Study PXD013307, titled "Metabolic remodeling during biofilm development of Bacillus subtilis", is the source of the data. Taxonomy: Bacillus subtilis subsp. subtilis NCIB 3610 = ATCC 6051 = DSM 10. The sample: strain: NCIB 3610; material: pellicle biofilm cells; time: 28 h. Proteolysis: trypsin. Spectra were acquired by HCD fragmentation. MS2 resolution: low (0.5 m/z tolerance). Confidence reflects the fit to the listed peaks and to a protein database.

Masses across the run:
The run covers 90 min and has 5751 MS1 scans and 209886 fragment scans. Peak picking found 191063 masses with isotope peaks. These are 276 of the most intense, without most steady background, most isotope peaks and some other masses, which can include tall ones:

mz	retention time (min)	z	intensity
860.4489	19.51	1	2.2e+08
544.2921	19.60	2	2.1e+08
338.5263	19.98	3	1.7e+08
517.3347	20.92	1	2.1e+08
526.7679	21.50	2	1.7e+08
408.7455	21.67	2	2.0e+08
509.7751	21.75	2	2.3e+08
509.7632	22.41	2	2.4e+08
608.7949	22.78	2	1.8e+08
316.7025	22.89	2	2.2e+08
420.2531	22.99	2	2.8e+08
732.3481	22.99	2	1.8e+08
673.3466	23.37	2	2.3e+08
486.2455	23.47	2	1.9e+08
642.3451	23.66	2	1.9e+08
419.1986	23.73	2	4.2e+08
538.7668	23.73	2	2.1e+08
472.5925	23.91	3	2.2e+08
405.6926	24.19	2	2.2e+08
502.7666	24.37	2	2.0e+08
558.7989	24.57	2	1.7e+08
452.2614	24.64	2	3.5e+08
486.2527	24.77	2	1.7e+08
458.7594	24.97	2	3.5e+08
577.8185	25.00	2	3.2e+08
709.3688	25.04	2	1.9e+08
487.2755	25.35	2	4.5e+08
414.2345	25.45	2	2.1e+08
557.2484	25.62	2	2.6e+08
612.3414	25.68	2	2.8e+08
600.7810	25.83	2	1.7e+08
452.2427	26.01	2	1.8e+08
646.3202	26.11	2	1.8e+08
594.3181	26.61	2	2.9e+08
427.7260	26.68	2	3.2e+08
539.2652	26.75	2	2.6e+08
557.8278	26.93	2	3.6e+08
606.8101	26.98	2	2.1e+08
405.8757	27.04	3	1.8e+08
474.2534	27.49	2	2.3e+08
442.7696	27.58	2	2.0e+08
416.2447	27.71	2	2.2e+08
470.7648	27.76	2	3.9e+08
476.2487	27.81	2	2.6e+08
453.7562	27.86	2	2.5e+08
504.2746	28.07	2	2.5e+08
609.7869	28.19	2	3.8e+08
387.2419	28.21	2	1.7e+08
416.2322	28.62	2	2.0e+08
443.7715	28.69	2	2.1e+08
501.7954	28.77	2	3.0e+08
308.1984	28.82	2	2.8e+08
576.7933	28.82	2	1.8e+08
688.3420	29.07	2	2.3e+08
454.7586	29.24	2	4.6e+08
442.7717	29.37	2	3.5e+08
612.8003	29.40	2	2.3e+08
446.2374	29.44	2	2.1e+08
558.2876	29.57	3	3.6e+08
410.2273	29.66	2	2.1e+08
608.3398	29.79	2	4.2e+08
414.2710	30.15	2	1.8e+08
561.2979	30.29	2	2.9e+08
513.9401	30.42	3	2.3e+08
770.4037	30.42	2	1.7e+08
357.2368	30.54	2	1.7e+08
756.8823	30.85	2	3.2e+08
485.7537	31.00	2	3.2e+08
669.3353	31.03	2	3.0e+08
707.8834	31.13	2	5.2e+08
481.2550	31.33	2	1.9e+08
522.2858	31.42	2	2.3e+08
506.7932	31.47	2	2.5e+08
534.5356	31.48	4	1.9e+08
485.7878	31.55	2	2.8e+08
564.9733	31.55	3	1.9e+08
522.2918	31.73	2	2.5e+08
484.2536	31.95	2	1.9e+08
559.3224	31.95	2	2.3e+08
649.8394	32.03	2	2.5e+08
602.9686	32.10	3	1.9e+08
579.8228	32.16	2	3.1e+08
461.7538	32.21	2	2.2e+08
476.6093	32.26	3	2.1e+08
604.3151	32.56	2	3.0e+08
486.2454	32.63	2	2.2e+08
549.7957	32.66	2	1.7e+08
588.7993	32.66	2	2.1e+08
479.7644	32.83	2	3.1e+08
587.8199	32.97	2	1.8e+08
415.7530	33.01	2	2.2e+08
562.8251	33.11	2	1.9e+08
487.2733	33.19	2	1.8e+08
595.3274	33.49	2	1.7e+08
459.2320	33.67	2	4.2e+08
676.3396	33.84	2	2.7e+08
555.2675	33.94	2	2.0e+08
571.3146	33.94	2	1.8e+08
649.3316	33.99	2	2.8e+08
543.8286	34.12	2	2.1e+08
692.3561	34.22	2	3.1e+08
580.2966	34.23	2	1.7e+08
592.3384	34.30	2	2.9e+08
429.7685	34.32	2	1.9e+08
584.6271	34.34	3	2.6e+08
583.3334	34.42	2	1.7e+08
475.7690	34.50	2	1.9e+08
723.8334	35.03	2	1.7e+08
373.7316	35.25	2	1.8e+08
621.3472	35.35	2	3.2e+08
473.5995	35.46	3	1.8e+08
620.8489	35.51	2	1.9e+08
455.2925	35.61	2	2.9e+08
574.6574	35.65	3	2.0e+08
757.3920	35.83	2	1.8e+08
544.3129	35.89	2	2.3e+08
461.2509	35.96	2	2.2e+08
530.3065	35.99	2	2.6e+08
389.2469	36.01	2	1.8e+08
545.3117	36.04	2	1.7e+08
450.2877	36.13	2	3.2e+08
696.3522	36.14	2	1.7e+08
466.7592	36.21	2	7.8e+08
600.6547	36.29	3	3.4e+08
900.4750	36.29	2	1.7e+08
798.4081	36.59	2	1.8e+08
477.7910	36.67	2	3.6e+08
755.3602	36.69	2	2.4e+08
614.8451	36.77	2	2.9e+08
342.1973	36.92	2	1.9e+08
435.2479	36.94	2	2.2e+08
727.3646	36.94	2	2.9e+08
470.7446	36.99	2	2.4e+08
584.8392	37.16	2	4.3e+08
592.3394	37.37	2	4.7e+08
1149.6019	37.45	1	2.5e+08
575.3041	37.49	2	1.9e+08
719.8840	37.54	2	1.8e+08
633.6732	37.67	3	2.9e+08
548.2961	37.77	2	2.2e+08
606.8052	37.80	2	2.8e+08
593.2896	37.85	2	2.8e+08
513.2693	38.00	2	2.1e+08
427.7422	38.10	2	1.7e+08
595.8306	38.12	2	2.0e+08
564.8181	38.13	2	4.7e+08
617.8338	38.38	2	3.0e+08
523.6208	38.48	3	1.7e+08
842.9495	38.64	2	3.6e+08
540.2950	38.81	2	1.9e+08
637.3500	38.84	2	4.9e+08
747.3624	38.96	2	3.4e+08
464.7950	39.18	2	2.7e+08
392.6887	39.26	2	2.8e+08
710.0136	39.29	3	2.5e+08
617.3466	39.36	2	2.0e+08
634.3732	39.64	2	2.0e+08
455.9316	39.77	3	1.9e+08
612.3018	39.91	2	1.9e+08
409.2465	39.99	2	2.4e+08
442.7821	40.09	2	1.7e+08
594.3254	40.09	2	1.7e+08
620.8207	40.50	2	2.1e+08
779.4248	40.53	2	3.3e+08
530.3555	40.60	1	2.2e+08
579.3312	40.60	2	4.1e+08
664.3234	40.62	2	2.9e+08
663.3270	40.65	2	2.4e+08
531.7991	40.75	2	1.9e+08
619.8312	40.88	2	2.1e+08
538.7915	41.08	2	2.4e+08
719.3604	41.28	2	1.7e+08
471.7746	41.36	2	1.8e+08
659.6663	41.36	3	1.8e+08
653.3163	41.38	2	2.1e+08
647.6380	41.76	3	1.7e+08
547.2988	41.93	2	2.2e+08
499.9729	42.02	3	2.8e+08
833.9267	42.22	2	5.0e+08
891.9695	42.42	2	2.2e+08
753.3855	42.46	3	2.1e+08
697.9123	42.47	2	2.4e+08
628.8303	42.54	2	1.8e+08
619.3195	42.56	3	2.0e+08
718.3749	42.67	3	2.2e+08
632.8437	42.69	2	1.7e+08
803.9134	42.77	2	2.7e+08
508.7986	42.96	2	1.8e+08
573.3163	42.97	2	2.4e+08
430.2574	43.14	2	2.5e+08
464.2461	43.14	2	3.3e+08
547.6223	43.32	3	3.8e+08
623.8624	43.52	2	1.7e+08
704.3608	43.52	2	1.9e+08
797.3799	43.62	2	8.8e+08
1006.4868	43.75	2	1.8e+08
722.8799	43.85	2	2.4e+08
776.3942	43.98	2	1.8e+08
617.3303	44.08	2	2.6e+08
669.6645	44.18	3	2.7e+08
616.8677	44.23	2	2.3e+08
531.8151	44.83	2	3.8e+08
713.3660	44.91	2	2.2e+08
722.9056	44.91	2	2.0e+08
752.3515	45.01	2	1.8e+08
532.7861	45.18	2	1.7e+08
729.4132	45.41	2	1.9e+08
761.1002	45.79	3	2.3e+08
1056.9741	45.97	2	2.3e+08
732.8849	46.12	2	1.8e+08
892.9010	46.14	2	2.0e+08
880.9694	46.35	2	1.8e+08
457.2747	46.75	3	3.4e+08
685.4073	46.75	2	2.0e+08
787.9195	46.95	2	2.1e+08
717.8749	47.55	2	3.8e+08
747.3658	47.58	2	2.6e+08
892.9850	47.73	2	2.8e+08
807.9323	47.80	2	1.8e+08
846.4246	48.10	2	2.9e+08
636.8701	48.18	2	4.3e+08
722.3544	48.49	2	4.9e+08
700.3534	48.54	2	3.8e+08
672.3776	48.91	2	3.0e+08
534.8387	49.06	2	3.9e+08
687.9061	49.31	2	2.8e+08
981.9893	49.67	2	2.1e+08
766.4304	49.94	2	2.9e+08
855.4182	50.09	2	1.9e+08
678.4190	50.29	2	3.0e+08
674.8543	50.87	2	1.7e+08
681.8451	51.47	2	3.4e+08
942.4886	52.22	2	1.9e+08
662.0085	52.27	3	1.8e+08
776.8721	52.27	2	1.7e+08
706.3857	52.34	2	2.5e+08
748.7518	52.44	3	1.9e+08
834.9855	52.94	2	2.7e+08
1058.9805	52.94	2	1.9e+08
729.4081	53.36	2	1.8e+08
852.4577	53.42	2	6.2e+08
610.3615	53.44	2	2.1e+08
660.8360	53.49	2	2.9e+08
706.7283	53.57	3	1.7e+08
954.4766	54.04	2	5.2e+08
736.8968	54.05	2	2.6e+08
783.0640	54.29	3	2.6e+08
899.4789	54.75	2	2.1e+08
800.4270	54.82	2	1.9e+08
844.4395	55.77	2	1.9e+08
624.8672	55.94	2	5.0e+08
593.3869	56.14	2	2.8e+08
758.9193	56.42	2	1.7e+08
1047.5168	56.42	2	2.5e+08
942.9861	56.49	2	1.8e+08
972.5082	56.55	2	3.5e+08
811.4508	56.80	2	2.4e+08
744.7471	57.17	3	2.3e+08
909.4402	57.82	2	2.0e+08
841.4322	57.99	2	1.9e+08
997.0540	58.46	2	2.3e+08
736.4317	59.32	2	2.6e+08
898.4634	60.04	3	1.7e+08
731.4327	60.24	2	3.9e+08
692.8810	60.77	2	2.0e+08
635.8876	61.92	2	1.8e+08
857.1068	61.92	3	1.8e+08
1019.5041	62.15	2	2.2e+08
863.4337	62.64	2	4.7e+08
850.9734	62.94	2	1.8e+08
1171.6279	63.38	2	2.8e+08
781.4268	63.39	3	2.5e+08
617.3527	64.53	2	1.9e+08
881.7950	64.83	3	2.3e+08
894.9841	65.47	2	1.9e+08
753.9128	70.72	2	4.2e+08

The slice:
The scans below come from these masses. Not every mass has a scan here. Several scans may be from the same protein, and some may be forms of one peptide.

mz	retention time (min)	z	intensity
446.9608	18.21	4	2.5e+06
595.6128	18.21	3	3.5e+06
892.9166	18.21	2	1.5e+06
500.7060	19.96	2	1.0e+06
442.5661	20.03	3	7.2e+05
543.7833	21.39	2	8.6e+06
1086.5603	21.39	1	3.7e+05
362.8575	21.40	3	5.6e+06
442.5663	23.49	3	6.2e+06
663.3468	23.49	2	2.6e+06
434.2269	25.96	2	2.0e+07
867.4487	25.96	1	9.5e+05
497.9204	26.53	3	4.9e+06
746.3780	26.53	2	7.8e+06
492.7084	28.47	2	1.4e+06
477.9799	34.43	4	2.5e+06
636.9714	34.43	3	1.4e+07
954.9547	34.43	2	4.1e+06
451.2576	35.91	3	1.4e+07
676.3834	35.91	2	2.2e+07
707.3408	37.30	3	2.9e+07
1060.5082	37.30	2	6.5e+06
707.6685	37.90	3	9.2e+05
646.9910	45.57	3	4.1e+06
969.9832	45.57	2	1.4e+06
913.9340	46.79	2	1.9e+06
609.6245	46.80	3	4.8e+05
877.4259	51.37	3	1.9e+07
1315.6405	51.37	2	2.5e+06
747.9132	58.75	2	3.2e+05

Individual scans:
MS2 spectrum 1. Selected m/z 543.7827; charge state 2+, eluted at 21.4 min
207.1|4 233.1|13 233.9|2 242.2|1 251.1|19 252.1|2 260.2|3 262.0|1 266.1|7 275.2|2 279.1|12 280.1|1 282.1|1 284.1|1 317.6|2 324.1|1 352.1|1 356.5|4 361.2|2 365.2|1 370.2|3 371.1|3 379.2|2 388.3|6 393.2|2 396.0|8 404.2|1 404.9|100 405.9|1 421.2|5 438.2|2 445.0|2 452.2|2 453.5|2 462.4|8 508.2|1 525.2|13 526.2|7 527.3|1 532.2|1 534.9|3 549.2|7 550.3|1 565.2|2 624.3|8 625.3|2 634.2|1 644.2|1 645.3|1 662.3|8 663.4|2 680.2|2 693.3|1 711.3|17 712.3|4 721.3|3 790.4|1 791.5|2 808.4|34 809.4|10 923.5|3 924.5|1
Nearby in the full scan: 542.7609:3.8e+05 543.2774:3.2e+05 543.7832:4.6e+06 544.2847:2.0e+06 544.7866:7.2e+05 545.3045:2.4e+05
Possible peptides:
* YDPSVHQLK (confidence 0.99)
Peak labels: y7^2 at 404.9; y7 at 808.4; a2 at 251.1; y6 at 711.3; y4 at 525.2; b2 at 279.1; y5 at 624.3; y3 at 388.3; y6 M+1 at 712.3; y3-NH3 at 371.1; y3-H2O at 370.2; y2 at 260.2; parent-H2O^2 at 534.9; y5 M+1 at 625.3; y7-NH3 at 791.5

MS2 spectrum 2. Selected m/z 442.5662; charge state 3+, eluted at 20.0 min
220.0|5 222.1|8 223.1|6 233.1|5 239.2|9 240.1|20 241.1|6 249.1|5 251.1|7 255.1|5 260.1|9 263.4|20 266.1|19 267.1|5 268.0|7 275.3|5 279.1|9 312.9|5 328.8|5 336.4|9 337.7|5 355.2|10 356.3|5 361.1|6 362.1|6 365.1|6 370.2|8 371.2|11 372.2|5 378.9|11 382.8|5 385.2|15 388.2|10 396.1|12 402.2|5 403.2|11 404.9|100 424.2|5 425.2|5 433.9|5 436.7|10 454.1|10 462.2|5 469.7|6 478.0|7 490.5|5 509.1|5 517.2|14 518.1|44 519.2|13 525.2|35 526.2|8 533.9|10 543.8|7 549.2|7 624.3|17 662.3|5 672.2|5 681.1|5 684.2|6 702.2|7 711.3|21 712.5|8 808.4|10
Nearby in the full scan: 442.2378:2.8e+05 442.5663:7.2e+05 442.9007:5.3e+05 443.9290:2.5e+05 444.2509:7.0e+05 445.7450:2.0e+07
Against scan 1, the neutral mass is about 239.13 Da heavier. Shared peaks include that scan's y2, y3, y4, y5, y6, y7 and y7^2. Moved by the same mass: scan 1's b2 to 518.1 (b4 here).
Possible peptides:
* [Gln->pyro-Glu]-QKYDPSVHQLK (confidence 0.99)
Peak labels: y7^2 at 404.9; b4 at 518.1; y4 at 525.2; y6 at 711.3; b2 at 240.1; y5 at 624.3; b3-H2O at 385.2; b4 M+1 at 519.2; b3 at 403.2; y3-NH3 at 371.2; y3 at 388.2; parent-H2O^3 at 436.7; b9^2 at 533.9; y7 at 808.4; y2 at 260.1; y4 M+1 at 526.2; y3-H2O at 370.2; b2-H2O at 222.1; b6 at 702.2; y9^2 at 543.8; b8^2 at 469.7; b6-H2O at 684.2; y8^2 at 462.2

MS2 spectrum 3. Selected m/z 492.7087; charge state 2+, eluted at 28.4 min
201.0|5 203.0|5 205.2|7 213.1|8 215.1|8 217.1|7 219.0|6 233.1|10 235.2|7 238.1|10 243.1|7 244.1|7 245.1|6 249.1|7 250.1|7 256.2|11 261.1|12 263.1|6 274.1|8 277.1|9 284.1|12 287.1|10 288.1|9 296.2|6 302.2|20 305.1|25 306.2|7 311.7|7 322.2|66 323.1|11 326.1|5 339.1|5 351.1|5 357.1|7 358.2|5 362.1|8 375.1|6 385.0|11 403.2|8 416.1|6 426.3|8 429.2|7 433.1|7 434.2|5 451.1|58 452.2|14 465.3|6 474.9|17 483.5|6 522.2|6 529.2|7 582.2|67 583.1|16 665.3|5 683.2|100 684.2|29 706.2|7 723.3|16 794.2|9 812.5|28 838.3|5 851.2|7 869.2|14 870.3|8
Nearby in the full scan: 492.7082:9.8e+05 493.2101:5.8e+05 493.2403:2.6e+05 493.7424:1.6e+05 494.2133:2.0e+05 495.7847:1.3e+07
Possible peptides:
* DGETMEFR (confidence 0.99)
Peak labels: y5 at 683.2; y4 at 582.2; y2 at 322.2; y3 at 451.1; y5 M+1 at 684.2; y6 at 812.5; y2-NH3 at 305.1; b3 at 302.2; y4 M+1 at 583.1; y3 M+1 at 452.2; y7 at 869.2; b3-H2O at 284.1; b4-H2O at 385.0; y6-H2O at 794.2; b4 at 403.2; a3 at 274.1; y7 M+1 at 870.3; y3-H2O at 433.1; y7-H2O at 851.2; y5-H2O at 665.3

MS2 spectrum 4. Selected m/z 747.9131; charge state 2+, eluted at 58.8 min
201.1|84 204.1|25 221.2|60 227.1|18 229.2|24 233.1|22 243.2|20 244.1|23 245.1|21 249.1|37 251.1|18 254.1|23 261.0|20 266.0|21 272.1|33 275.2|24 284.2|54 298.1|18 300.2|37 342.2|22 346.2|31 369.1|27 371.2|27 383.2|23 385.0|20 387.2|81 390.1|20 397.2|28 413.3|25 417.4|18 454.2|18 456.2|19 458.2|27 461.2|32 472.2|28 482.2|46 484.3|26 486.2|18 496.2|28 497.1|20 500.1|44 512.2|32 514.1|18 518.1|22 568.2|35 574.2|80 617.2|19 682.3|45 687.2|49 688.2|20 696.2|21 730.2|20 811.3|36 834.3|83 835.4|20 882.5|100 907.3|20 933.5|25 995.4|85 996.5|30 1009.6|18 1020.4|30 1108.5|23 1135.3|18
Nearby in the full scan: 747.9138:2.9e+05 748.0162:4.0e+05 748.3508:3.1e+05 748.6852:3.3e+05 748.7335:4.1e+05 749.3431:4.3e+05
Possible peptides:
* TVADIIAEGLDIHK (confidence 0.99)
Peak labels: y8 at 882.5; y9 at 995.4; b2 at 201.1; b4 at 387.2; y2 at 284.2; b5-H2O at 482.2; y6 at 682.3; b5 at 500.1; y7 at 811.3; b3 at 272.1; y4 at 512.2; y9 M+1 at 996.5; y3 at 397.2; a5 at 472.2; b4-H2O at 369.1; a3 at 244.1; b3-H2O at 254.1; y10 at 1108.5; y2-H2O at 266.0

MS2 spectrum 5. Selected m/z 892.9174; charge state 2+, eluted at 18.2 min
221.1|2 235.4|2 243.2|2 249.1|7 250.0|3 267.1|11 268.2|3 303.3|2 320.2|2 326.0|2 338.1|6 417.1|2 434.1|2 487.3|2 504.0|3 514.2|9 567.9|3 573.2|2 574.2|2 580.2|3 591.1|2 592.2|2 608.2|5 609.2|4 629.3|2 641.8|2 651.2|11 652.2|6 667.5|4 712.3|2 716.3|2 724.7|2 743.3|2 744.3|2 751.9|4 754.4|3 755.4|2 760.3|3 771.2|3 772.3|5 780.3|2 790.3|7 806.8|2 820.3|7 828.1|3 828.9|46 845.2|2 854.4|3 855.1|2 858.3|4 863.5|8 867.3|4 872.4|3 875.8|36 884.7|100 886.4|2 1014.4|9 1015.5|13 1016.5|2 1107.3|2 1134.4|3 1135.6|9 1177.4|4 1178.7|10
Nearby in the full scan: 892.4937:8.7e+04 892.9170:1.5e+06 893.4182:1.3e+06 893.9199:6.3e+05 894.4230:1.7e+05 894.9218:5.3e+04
Possible peptides:
* EHANRYPHEFSGGQR (confidence 0.99)
Peak labels: parent-NH3^2 at 884.7; b2 at 267.1; y6 at 651.2; y9 at 1014.4; b2-H2O at 249.1; b3 at 338.1; y6 M+1 at 652.2; b5 at 608.2; y10 at 1177.4; b9 at 1134.4; a5 at 580.2; b6 at 771.2; b5-NH3 at 591.1; a6 at 743.3; y7 at 780.3; y4 at 417.1; b4-H2O at 434.1

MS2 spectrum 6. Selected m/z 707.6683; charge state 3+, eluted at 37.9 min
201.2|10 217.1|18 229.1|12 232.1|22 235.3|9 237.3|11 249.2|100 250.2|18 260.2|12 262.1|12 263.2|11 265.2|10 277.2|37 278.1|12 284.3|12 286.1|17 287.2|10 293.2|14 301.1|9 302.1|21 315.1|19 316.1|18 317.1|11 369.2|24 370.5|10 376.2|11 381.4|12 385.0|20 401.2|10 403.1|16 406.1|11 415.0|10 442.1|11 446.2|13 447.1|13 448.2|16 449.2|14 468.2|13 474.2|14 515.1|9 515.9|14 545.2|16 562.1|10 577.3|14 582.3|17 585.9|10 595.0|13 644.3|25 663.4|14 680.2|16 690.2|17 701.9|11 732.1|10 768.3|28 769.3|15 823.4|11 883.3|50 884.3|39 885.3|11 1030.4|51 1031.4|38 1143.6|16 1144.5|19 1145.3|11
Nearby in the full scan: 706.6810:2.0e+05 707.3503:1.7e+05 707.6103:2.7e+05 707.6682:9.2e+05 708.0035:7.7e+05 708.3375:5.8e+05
Possible peptides:
* LYEATDGEVLFN[Deamidated]GENVHGR (confidence 0.90)
Peak labels: a2 at 249.2; y9 at 1030.4; y8 at 883.3; y9 M+1 at 1031.4; b2 at 277.2; y7 at 768.3; y3 at 369.2; y2 at 232.1; y5 at 582.3; y10 at 1143.6; y7 M+1 at 769.3; y9^2 at 515.9; y4 at 468.2; parent-H2O^3 at 701.9; y15^2 at 823.4

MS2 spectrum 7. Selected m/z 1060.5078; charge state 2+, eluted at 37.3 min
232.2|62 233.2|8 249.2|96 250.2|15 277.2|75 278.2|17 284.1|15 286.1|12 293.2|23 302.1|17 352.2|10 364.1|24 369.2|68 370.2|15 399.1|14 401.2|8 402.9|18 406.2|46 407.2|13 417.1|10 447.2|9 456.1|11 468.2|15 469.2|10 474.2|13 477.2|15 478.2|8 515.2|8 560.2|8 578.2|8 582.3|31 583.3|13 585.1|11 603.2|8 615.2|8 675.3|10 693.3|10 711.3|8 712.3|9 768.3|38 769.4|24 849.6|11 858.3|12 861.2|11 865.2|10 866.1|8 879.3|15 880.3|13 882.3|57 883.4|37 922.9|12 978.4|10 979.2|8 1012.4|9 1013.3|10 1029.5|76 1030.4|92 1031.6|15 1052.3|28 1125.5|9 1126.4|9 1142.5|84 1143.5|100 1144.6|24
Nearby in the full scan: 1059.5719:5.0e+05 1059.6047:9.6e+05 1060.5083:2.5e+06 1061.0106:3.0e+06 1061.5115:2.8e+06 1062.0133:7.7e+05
Compared with scan 6, this peptide measures about 0.98 Da lighter. The peaks in common include that scan's b2, y2, y3, y4, y5 and y7.
Possible peptides:
* LYEATDGEVLFNGENVHGR (confidence 0.99)
Peak labels: a2 at 249.2; y10 at 1142.5; y9 at 1029.5; b2 at 277.2; y3 at 369.2; y2 at 232.2; y8 at 882.3; b3 at 406.2; y7 at 768.3; y8 M+1 at 883.4; y5 at 582.3; y7 M+1 at 769.4; y3 M+1 at 370.2; y4 at 468.2; b4 at 477.2; b8 at 879.3; b3 M+1 at 407.2; y5 M+1 at 583.3; b6 at 693.3; b9 at 978.4; b6-H2O at 675.3; y9^2 at 515.2; y6 at 711.3; b5 at 578.2; b5-H2O at 560.2

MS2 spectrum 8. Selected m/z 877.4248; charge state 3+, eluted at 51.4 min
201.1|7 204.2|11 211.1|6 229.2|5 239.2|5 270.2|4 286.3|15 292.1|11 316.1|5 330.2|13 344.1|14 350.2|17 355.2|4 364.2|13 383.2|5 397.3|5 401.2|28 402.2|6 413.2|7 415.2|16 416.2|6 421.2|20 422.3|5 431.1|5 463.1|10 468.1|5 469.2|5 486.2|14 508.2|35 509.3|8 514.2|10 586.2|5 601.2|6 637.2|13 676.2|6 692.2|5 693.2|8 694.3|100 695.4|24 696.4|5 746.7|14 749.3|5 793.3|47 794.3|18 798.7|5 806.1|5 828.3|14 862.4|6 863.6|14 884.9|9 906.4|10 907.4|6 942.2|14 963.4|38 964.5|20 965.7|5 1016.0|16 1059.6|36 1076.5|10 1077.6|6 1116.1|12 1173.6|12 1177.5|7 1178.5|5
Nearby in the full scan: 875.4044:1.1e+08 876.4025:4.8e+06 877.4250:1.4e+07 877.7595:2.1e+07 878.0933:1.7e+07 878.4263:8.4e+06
Possible peptides:
* AVDDLSFDIYKGETLGLVGESGC[Carbamidomethyl]GK (confidence 0.99)
Peak labels: y7 at 694.3; y8 at 793.3; y10 at 963.4; y5 at 508.2; b4 at 401.2; y7 M+1 at 695.4; y10 M+1 at 964.5; y4 at 421.2; y8 M+1 at 794.3; y19^2 at 1016.0; b3 at 286.3; y16^2 at 828.3; y18^2 at 942.2; y15^2 at 746.7; y6 at 637.2; y3 at 364.2; y2 at 204.2; b5 at 514.2; y11 at 1076.5; y9 at 906.4; y17^2 at 884.9; y5 M+1 at 509.3; y12 at 1177.5; b4 M+1 at 402.2; y9 M+1 at 907.4; b6 at 601.2; y4^2 at 211.1; y11 M+1 at 1077.6; y12 M+1 at 1178.5; y8^2 at 397.3; b4-H2O at 383.2; y4 M+1 at 422.3

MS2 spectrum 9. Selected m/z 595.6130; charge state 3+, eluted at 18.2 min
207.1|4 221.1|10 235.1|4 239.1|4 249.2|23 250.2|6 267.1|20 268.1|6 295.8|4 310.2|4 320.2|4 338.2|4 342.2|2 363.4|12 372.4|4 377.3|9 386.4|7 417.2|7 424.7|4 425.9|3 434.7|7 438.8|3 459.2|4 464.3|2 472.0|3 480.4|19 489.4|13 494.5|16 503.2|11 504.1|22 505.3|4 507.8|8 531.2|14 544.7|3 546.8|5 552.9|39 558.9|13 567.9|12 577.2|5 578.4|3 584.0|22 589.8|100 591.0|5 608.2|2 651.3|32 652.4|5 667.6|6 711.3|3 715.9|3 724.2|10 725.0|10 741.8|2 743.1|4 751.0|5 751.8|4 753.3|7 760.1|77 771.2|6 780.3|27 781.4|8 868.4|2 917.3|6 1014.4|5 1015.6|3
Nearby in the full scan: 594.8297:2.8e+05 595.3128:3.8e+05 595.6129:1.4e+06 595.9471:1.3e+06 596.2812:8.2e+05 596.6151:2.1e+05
Same neutral mass as scan 5, at another charge and at about the same time. Shared peaks include scan 5's b2, b3, b5, b6, y4, y6, y7 and y9.
Possible peptides:
* EHANRYPHEFSGGQR (confidence 0.99)
Peak labels: y13^2 at 760.1; y14^3 at 552.9; y6 at 651.3; y7 at 780.3; b2-H2O at 249.2; y5 at 504.1; b2 at 267.1; b8-H2O^2 at 494.5; b9-H2O^2 at 558.9; b9^2 at 567.9; b8^2 at 503.2; y12^2 at 724.2; y9^2 at 507.8; y7 M+1 at 781.4; b7^2 at 434.7; b6-H2O at 753.3; y4 at 417.2; y8 at 917.3; b6 at 771.2; y9 at 1014.4; y6 M+1 at 652.4; b3 at 338.2; a2 at 239.1; y8^2 at 459.2; y5 M+1 at 505.3; b3-H2O at 320.2; b13^2 at 741.8; b5 at 608.2; y3-H2O at 342.2; b7 at 868.4

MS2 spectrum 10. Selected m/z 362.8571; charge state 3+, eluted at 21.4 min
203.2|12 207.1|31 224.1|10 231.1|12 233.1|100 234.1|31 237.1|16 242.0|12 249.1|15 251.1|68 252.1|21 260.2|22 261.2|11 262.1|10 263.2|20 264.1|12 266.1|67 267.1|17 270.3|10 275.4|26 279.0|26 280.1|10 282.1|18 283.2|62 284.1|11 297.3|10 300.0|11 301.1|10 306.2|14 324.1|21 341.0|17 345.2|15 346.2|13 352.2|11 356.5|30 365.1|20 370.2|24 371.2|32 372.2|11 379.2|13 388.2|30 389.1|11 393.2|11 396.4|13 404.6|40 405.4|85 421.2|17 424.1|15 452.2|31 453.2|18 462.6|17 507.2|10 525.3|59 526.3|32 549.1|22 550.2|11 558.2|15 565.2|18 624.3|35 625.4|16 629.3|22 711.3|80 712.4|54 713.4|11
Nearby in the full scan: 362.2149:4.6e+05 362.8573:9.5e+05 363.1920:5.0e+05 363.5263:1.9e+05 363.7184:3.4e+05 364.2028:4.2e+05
The same neutral mass as scan 1, in a different charge state and at about the same time. Shared peaks include scan 1's b2, y2, y3, y4, y5, y6 and y7^2.
Possible peptides:
* YDPSVHQLK (confidence 0.99)
Peak labels: y6 at 711.3; a2 at 251.1; y4 at 525.3; y7^2 at 404.6; y5 at 624.3; y3 at 388.2; b2 at 279.0; y3-H2O at 370.2; y2 at 260.2; y4^2 at 263.2; y5 M+1 at 625.4; y3 M+1 at 389.1

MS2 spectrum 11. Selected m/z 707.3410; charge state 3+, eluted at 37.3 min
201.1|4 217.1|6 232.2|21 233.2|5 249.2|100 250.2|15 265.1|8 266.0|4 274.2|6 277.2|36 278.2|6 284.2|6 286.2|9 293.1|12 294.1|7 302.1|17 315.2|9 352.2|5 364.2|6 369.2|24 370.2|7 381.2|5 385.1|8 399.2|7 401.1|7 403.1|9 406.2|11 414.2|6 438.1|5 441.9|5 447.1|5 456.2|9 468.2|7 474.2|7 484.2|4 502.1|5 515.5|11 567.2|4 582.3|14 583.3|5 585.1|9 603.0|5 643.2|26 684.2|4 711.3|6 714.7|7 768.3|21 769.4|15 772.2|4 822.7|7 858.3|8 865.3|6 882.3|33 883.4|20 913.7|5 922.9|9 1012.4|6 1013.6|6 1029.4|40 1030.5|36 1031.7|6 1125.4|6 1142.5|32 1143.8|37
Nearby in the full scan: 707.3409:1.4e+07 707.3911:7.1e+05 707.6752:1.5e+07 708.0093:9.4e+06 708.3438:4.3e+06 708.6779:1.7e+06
Same neutral mass as scan 7, in a different charge state and at about the same time. Recurring here: scan 7's y3, y4, y5, y6, y7, y8, y9 and y10.
Possible peptides:
* LYEATDGEVLFNGENVHGR (confidence 0.99)
Peak labels: a2 at 249.2; y9 at 1029.4; b2 at 277.2; y8 at 882.3; y10 at 1142.5; y3 at 369.2; y2 at 232.2; y7 at 768.3; y8 M+1 at 883.4; y5 at 582.3; b3 at 406.2; y17^2 at 922.9; y16^2 at 858.3; y4 at 468.2; y3 M+1 at 370.2; y9-NH3 at 1012.4; y6 at 711.3; y8-NH3 at 865.3; y5 M+1 at 583.3

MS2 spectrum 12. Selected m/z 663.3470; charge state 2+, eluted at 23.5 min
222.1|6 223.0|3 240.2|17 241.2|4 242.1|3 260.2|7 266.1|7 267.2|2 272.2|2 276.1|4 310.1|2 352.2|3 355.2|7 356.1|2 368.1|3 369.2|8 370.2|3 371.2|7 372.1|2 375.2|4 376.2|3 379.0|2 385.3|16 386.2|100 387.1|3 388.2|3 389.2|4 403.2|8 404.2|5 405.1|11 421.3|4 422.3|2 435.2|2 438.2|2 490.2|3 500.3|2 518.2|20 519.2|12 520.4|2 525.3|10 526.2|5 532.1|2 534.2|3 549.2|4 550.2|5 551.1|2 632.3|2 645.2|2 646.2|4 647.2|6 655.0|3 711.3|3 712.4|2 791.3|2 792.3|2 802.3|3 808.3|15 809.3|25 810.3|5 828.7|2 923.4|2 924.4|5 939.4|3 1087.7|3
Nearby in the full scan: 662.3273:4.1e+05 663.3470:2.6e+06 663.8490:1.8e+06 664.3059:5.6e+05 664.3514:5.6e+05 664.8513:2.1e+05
The same neutral mass as scan 2, in a different charge state, but 3 min later. Shared peaks include scan 2's b3, b4, y2, y3, y4, y6, y7 and y7^2.
Possible peptides:
* [Gln->pyro-Glu]-QKYDPSVHQLK (confidence 0.99)
Peak labels: b3-NH3 at 386.2; b4 at 518.2; b2 at 240.2; b3-H2O at 385.3; y7 at 808.3; y7^2 at 405.1; y4 at 525.3; b3 at 403.2; y2 at 260.2; y3-NH3 at 371.2; b2-H2O at 222.1; a3 at 375.2; y3 at 388.2; b3-NH3 M+1 at 387.1; a4 at 490.2; y6 at 711.3; b4-H2O at 500.3; y3-NH3 M+1 at 372.1

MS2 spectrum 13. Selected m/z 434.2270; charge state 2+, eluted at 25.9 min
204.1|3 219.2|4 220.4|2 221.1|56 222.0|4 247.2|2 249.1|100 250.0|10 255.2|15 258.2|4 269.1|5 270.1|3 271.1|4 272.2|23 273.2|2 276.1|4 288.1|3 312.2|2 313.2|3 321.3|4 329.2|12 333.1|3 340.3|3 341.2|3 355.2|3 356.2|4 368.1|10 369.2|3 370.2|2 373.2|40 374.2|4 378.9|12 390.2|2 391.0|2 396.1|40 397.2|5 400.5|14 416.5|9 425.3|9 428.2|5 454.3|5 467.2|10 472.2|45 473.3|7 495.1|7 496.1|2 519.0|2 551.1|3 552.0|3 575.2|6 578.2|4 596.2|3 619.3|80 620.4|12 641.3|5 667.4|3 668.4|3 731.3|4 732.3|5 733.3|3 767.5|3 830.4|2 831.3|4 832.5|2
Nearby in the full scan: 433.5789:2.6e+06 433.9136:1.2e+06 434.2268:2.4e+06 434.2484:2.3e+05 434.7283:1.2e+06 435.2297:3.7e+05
Possible peptides:
* [Gln->pyro-Glu]-QHFVTPR (confidence 0.99)
Peak labels: b2 at 249.1; y5 at 619.3; a2 at 221.1; y4 at 472.2; y3 at 373.2; b3 at 396.1; y2 at 272.2; y2-NH3 at 255.2; y5 M+1 at 620.4; y6^2 at 378.9; a3 at 368.1; a4 at 467.2; parent-H2O^2 at 425.3; b4 at 495.1; y4 M+1 at 473.3; y4-H2O at 454.3; b3 M+1 at 397.2; y3 M+1 at 374.2; y3-NH3 at 356.2; b5-H2O at 578.2; b5 at 596.2; y3-H2O at 355.2; b4 M+1 at 496.1

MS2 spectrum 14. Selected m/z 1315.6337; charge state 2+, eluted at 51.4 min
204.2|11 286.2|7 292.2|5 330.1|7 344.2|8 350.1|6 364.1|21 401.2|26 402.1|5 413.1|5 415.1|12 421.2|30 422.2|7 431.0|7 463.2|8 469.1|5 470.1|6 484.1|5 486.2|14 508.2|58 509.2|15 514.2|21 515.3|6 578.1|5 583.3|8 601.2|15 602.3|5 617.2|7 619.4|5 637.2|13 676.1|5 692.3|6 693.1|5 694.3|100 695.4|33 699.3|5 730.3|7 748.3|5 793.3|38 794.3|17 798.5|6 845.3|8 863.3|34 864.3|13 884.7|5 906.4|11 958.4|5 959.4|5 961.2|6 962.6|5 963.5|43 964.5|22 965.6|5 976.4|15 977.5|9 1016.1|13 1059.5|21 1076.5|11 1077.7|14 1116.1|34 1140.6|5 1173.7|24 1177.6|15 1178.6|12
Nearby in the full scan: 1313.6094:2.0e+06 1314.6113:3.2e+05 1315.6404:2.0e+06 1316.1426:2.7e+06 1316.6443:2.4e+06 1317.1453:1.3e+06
The same neutral mass as scan 8, at another charge and at about the same time. Shared peaks include that scan's y5, y6, y7, y8, y9, y10, y11 and y12.
Possible peptides:
* AVDDLSFDIYKGETLGLVGESGC[Carbamidomethyl]GK (confidence 0.99)
Peak labels: y7 at 694.3; y5 at 508.2; y10 at 963.5; y8 at 793.3; b8 at 863.3; y7 M+1 at 695.4; y4 at 421.2; b4 at 401.2; y10 M+1 at 964.5; b5 at 514.2; y3 at 364.1; y8 M+1 at 794.3; y5 M+1 at 509.2; b6 at 601.2; y12 at 1177.6; b9 at 976.4; a5 at 486.2; b8 M+1 at 864.3; y6 at 637.2; y12 M+1 at 1178.6; y11 at 1076.5; y2 at 204.2; y9 at 906.4; b9 M+1 at 977.5; b6-H2O at 583.3; b8-H2O at 845.3; y4 M+1 at 422.2; b7-H2O at 730.3; b3 at 286.2; b5 M+1 at 515.3; b4 M+1 at 402.1; b9-H2O at 958.4; b7 at 748.3; b6 M+1 at 602.3

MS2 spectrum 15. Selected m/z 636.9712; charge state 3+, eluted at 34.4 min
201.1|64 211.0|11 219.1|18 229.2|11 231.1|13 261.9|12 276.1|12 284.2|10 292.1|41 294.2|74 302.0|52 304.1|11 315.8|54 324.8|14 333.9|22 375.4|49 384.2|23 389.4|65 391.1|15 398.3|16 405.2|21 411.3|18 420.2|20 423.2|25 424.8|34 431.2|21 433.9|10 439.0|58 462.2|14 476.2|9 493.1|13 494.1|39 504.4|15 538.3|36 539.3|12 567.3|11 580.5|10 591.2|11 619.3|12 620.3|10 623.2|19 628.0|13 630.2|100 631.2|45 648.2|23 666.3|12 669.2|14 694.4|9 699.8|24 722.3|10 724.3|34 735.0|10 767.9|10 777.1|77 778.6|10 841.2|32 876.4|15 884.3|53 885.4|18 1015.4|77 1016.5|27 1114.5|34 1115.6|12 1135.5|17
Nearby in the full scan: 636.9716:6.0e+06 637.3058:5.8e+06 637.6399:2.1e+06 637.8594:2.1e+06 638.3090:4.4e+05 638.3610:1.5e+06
Possible peptides:
* EVKPGHFVMC[Carbamidomethyl]TEAEFK (confidence 0.99)
Peak labels: y13^2 at 777.1; y8 at 1015.4; y2 at 294.2; a2 at 201.1; y7 at 884.3; y4 at 494.1; y6 at 724.3; y9 at 1114.5; y14^2 at 841.2; y8 M+1 at 1016.5; y3 at 423.2; b6 at 648.2; y3-H2O at 405.2; y5 at 623.2; y7 M+1 at 885.4; b7^2 at 398.3; b9-H2O^2 at 504.4; b8-H2O at 876.4; b6^2 at 324.8; b5-H2O at 493.1; y2-H2O at 276.1; y9 M+1 at 1115.6; b2 at 229.2; b2-H2O at 211.0; b13-H2O^2 at 735.0; y4-H2O at 476.2

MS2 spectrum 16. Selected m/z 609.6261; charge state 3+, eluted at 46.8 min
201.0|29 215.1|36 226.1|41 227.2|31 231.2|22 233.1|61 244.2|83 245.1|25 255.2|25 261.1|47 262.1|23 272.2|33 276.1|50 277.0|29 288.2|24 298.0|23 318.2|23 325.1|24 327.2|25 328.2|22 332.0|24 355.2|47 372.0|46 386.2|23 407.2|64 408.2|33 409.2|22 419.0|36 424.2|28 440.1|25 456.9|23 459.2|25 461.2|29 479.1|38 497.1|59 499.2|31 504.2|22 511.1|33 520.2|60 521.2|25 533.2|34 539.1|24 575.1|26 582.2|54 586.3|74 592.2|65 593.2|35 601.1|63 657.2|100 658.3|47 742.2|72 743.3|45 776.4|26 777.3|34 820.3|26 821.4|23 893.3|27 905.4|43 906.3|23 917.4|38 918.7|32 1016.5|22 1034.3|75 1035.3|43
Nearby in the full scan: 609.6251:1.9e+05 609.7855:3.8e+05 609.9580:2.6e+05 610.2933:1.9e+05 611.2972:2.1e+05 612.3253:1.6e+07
Possible peptides:
* M[Oxidation]QMIFQDPYASLNPR (confidence 0.95)
Peak labels: y6 at 657.2; y5 at 586.3; b3 at 407.2; b4 at 520.2; b2 at 276.1; y6 M+1 at 658.3; y8 at 917.4; b6-H2O at 777.3; y2 at 272.2; y4 at 499.2; b7-NH3 at 893.3; y7 at 820.3; y13^2 at 776.4; b4 M+1 at 521.2; y2-NH3 at 255.2; y8^2 at 459.2; y3 at 386.2; b8^2 at 504.2

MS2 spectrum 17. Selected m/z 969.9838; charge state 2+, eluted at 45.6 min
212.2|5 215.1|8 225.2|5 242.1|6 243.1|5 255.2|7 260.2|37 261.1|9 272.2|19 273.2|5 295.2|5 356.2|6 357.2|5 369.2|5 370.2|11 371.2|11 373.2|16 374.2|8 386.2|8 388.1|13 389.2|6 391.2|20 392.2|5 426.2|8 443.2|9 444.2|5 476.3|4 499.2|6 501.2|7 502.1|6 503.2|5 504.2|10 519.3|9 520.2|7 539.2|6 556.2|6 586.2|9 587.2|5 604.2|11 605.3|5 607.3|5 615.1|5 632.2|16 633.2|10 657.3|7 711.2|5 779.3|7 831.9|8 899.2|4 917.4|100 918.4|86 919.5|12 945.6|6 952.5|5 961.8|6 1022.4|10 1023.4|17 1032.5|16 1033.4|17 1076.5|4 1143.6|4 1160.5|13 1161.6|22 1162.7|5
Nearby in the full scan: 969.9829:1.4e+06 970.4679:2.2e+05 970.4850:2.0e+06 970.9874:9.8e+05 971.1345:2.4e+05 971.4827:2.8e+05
Compared with scan 16, the neutral mass is about 112.10 Da heavier. Shared peaks include that scan's y2, y3, y4, y5, y6 and y8. Moved by the same mass: scan 16's b2 to 388.1 (b3 here), b3 to 519.3 (b4 here), b4 to 632.2 (b5 here).
Possible peptides:
* KMQMIFQDPYASLNPR (confidence 0.99)
Peak labels: y8 at 917.4; b2 at 260.2; y2 at 272.2; b5 at 632.2; y9 at 1032.5; b3 at 388.1; y10 at 1160.5; a5 at 604.2; b3-H2O at 370.2; b8 at 1022.4; b4 at 519.3; y5 at 586.2; y3 at 386.2; b4-H2O at 501.2; b6 at 779.3; y6 at 657.3; b2-H2O at 242.1; y4 at 499.2; y3-NH3 at 369.2; y10-NH3 at 1143.6

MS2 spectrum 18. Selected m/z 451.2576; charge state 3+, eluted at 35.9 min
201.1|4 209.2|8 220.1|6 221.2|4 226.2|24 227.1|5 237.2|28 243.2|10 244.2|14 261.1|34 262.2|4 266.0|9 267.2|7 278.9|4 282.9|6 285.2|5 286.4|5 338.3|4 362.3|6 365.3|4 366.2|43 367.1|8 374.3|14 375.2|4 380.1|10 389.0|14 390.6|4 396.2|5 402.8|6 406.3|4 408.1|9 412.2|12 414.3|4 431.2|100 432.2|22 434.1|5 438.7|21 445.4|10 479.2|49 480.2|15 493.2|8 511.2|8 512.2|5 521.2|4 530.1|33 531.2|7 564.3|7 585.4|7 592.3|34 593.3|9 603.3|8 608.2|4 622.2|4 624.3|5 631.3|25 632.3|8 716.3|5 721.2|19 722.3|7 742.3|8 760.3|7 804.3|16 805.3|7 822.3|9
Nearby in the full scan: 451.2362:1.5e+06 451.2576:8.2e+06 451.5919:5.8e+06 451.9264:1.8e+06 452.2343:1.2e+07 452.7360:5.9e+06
Possible peptides:
* VHELLETVGLNK (confidence 0.99)
Peak labels: y4 at 431.2; b4 at 479.2; b3 at 366.2; y2 at 261.1; b5 at 592.3; y5 at 530.1; b2 at 237.2; y6 at 631.3; y4 M+1 at 432.2; b6 at 721.2; b7-H2O at 804.3; b4 M+1 at 480.2; y3 at 374.3; parent-H2O^3 at 445.4; y2-H2O at 243.2; b7 at 822.3; b5 M+1 at 593.3; y7-H2O at 742.3; a2 at 209.2; b3 M+1 at 367.1; y6 M+1 at 632.3; b11^2 at 603.3; b6 M+1 at 722.3; y5 M+1 at 531.2; b7-H2O M+1 at 805.3; y7 at 760.3; y3 M+1 at 375.2

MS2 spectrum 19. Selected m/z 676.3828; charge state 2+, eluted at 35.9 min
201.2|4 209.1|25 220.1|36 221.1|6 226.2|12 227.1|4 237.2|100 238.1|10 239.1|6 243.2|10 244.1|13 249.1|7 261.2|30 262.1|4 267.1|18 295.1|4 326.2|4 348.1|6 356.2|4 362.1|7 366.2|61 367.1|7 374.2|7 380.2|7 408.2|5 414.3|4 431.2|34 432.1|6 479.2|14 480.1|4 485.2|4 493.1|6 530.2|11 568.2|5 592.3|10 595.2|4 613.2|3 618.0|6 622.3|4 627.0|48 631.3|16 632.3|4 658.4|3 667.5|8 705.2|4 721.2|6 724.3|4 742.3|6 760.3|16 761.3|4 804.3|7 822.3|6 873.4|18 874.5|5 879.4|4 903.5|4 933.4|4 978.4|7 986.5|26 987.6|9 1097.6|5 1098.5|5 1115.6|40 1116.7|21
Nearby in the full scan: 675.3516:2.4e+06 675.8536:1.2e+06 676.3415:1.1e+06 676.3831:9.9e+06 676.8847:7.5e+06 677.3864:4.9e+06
The same neutral mass as scan 18, at another charge and at about the same time. Recurring here: scan 18's b6, b7, y2, y3, y4, y5, y6 and y7.
Possible peptides:
* VHELLETVGLNK (confidence 0.99)
Peak labels: b2 at 237.2; b3 at 366.2; y11^2 at 627.0; y10 at 1115.6; y4 at 431.2; y2 at 261.2; y9 at 986.5; a2 at 209.1; y10 M+1 at 1116.7; y8 at 873.4; y7 at 760.3; y6 at 631.3; b4 at 479.2; y2-NH3 at 244.1; y5 at 530.2; y2-H2O at 243.2; b5 at 592.3; y9 M+1 at 987.6; y3 at 374.2; b3 M+1 at 367.1; b9 at 978.4; b6 at 721.2; y4 M+1 at 432.1; b7 at 822.3; b3-H2O at 348.1; y7-H2O at 742.3; y8 M+1 at 874.5; y10-H2O at 1097.6; b8-H2O at 903.5; y3-H2O at 356.2; y7 M+1 at 761.3; y6 M+1 at 632.3; b4 M+1 at 480.1

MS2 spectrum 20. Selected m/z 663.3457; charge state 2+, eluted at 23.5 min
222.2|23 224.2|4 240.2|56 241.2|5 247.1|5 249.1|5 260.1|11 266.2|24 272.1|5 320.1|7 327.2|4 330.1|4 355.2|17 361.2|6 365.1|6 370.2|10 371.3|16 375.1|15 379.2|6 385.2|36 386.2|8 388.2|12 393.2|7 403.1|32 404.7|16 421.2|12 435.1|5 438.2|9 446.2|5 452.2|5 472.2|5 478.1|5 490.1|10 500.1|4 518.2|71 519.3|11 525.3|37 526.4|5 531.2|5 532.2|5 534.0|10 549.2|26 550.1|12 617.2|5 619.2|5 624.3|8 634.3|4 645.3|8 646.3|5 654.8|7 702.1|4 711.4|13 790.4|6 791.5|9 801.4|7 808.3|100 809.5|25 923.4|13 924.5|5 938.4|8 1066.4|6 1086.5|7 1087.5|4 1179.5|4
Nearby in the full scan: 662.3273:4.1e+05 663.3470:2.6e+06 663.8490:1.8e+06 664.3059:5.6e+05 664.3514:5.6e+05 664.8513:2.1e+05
Same neutral mass as scan 2, in a different charge state, but 3 min later. Recurring here: that scan's b9^2, y2, y3, y4, y5, y6, y7 and y7^2.
Possible peptides:
* [Gln->pyro-Glu]-QKYDPSVHQLK (confidence 0.99)
Peak labels: y7 at 808.3; b4 at 518.2; b2 at 240.2; y4 at 525.3; b3-H2O at 385.2; b3 at 403.1; y7 M+1 at 809.5; b2-H2O at 222.2; y7^2 at 404.7; a3 at 375.1; y8 at 923.4; y6 at 711.4; y3 at 388.2; y2 at 260.1; b4 M+1 at 519.3; y3-H2O at 370.2; b9^2 at 534.0; a4 at 490.1; b8 at 938.4; y5 at 624.3; y9 at 1086.5; b7 at 801.4; y7-H2O at 790.4; b9 at 1066.4; y4 M+1 at 526.4; y8 M+1 at 924.5; y9 M+1 at 1087.5; b4-H2O at 500.1; b10 at 1179.5

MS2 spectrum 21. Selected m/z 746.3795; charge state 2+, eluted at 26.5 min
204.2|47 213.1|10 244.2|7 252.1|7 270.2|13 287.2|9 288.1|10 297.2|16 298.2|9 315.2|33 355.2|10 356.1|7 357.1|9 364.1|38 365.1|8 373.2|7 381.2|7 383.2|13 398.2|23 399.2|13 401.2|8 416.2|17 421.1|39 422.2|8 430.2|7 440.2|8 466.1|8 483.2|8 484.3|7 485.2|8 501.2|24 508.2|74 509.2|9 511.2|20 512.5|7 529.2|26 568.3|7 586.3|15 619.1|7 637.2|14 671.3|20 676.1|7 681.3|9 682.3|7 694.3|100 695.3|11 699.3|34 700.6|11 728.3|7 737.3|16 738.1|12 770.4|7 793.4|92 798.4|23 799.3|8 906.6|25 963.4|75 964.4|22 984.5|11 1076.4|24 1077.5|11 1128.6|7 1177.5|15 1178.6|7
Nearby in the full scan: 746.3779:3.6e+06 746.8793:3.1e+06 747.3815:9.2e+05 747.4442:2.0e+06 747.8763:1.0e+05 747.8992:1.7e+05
Possible peptides:
* KGETLGIVGESGC[Carbamidomethyl]GK (confidence 0.50)
* KGETLGLVGESGC[Carbamidomethyl]GK (confidence 0.50)
The sequence fits with Ile and with Leu.
Peak labels (first sequence): y7 at 694.3; y8 at 793.4; y10 at 963.4; y5 at 508.2; y2 at 204.2; y4 at 421.1; y3 at 364.1; b7 at 699.3; b3 at 315.2; b5 at 529.2; y9 at 906.6; y11 at 1076.4; a5 at 501.2; b8 at 798.4; b4-H2O at 398.2; y10 M+1 at 964.4; b5-H2O at 511.2; b4 at 416.2; b3-H2O at 297.2; parent-H2O^2 at 737.3; b6 at 586.3; y12 at 1177.5; y6 at 637.2; b10 at 984.5; y7 M+1 at 695.3; y11 M+1 at 1077.5; b7-H2O at 681.3; a3 at 287.2; y5 M+1 at 509.2; y4 M+1 at 422.2; y3 M+1 at 365.1; b8 M+1 at 799.3; b12 at 1128.6; b6-H2O at 568.3; y12 M+1 at 1178.6; y6-H2O at 619.1; y7-H2O at 676.1; a8 at 770.4

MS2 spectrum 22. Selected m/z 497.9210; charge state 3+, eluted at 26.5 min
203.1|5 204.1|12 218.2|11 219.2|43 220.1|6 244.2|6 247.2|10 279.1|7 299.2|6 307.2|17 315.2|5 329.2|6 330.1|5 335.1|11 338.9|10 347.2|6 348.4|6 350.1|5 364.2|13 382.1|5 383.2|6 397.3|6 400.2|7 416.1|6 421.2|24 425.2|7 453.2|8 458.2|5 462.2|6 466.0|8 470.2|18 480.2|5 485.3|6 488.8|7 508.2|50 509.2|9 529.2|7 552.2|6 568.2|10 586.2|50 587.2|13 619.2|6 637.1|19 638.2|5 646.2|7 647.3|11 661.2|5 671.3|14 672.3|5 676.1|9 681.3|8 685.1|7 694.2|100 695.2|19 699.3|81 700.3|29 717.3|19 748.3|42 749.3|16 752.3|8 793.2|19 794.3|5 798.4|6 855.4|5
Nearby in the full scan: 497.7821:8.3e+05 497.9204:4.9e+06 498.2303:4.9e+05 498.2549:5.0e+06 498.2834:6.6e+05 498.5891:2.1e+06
Possible peptides:
* KGETLGIVGESGC[Carbamidomethyl]GK (confidence 0.50)
* KGETLGLVGESGC[Carbamidomethyl]GK (confidence 0.50)
The sequence fits with Ile and with Leu.
Peak labels (first sequence): y7 at 694.2; b7 at 699.3; y5 at 508.2; b6 at 586.2; b7 M+1 at 700.3; y4 at 421.2; y6 at 637.1; y8 at 793.2; y7 M+1 at 695.2; y3 at 364.2; b6 M+1 at 587.2; y2 at 204.1; b6-H2O at 568.2; y5 M+1 at 509.2; b7-H2O at 681.3; b5 at 529.2; b4 at 416.1; y6-H2O at 619.2; b8 at 798.4; y8^2 at 397.3; y8 M+1 at 794.3; y6 M+1 at 638.2; b3 at 315.2; b9 at 855.4; b7^2 at 350.1

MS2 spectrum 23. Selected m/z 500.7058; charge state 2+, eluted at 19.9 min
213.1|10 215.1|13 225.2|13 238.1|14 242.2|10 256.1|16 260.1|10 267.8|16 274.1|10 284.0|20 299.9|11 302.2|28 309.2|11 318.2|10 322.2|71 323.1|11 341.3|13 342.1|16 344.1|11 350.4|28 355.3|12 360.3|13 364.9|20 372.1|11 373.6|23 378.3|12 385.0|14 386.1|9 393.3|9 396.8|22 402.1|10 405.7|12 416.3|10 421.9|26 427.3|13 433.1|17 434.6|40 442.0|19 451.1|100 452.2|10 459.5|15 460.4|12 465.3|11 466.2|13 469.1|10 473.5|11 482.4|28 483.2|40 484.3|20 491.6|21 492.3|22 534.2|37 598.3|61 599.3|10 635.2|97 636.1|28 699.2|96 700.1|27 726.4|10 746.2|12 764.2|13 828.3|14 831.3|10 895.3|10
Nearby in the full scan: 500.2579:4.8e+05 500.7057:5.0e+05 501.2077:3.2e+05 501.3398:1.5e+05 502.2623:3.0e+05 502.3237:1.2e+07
Relative to scan 3, this peptide measures about 15.99 Da heavier. Recurring here: scan 3's b3, y2 and y3. Moved by the same mass: scan 3's y4 to 598.3, y5 to 699.2, y6 to 828.3.
Possible peptides:
* DGETM[Oxidation]EFR (confidence 0.99)
Peak labels: y3 at 451.1; y5 at 699.2; y2 at 322.2; y4 at 598.3; y5^2 at 350.4; b3 at 302.2; y5 M+1 at 700.1; b3-H2O at 284.0; y6 at 828.3; y4 M+1 at 599.3; y3 M+1 at 452.2; a3 at 274.1

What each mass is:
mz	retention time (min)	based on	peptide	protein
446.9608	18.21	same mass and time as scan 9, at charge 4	EHANRYPHEFSGGQR	oppF
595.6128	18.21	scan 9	EHANRYPHEFSGGQR	oppF
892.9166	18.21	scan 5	EHANRYPHEFSGGQR	oppF
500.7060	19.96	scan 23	DGETM[Oxidation]EFR	oppF
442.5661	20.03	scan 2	[Gln->pyro-Glu]-QKYDPSVHQLK	oppF
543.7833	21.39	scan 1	YDPSVHQLK	oppF
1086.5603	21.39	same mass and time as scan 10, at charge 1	YDPSVHQLK	oppF
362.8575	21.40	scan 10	YDPSVHQLK	oppF
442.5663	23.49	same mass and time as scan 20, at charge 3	[Gln->pyro-Glu]-QKYDPSVHQLK	oppF
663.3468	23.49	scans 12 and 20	[Gln->pyro-Glu]-QKYDPSVHQLK	oppF
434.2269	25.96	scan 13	[Gln->pyro-Glu]-QHFVTPR	oppF
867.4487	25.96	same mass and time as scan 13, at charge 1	[Gln->pyro-Glu]-QHFVTPR	oppF
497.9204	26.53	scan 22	KGETLGIVGESGC[Carbamidomethyl]GK (I or L uncertain)	oppF (or a close relative)
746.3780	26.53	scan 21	KGETLGIVGESGC[Carbamidomethyl]GK (I or L uncertain)	oppF (or a close relative)
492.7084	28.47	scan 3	DGETMEFR	oppF
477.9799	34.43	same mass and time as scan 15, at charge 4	EVKPGHFVMC[Carbamidomethyl]TEAEFK	oppF
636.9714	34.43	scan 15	EVKPGHFVMC[Carbamidomethyl]TEAEFK	oppF
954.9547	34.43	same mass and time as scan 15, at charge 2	EVKPGHFVMC[Carbamidomethyl]TEAEFK	oppF
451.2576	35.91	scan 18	VHELLETVGLNK	oppF
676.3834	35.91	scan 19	VHELLETVGLNK	oppF
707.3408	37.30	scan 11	LYEATDGEVLFNGENVHGR	oppF
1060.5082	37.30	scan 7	LYEATDGEVLFNGENVHGR	oppF
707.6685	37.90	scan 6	LYEATDGEVLFN[Deamidated]GENVHGR	oppF
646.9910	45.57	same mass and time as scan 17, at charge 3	KMQMIFQDPYASLNPR	oppF
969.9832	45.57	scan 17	KMQMIFQDPYASLNPR	oppF
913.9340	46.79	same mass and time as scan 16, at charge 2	M[Oxidation]QMIFQDPYASLNPR	oppF
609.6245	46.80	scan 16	M[Oxidation]QMIFQDPYASLNPR	oppF
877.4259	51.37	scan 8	AVDDLSFDIYKGETLGLVGESGC[Carbamidomethyl]GK	oppF
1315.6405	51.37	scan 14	AVDDLSFDIYKGETLGLVGESGC[Carbamidomethyl]GK	oppF
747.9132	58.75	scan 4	TVADIIAEGLDIHK	oppF

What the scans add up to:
- Scans 1, 2, 3, 4, 5, 6, 7, 8, 9, 10, 11, 12, 13, 14, 15, 16, 17, 18, 19, 20, 21, 22 and 23: 13 peptides of Oligopeptide transport ATP-binding protein OppF (oppF, P24137). These scans cover residues 13-19, 24-48, 58-76, 88-103, 105-118, 130-156 and 268-302 of its 305 residues. 1 of the peptides could also come from a close relative.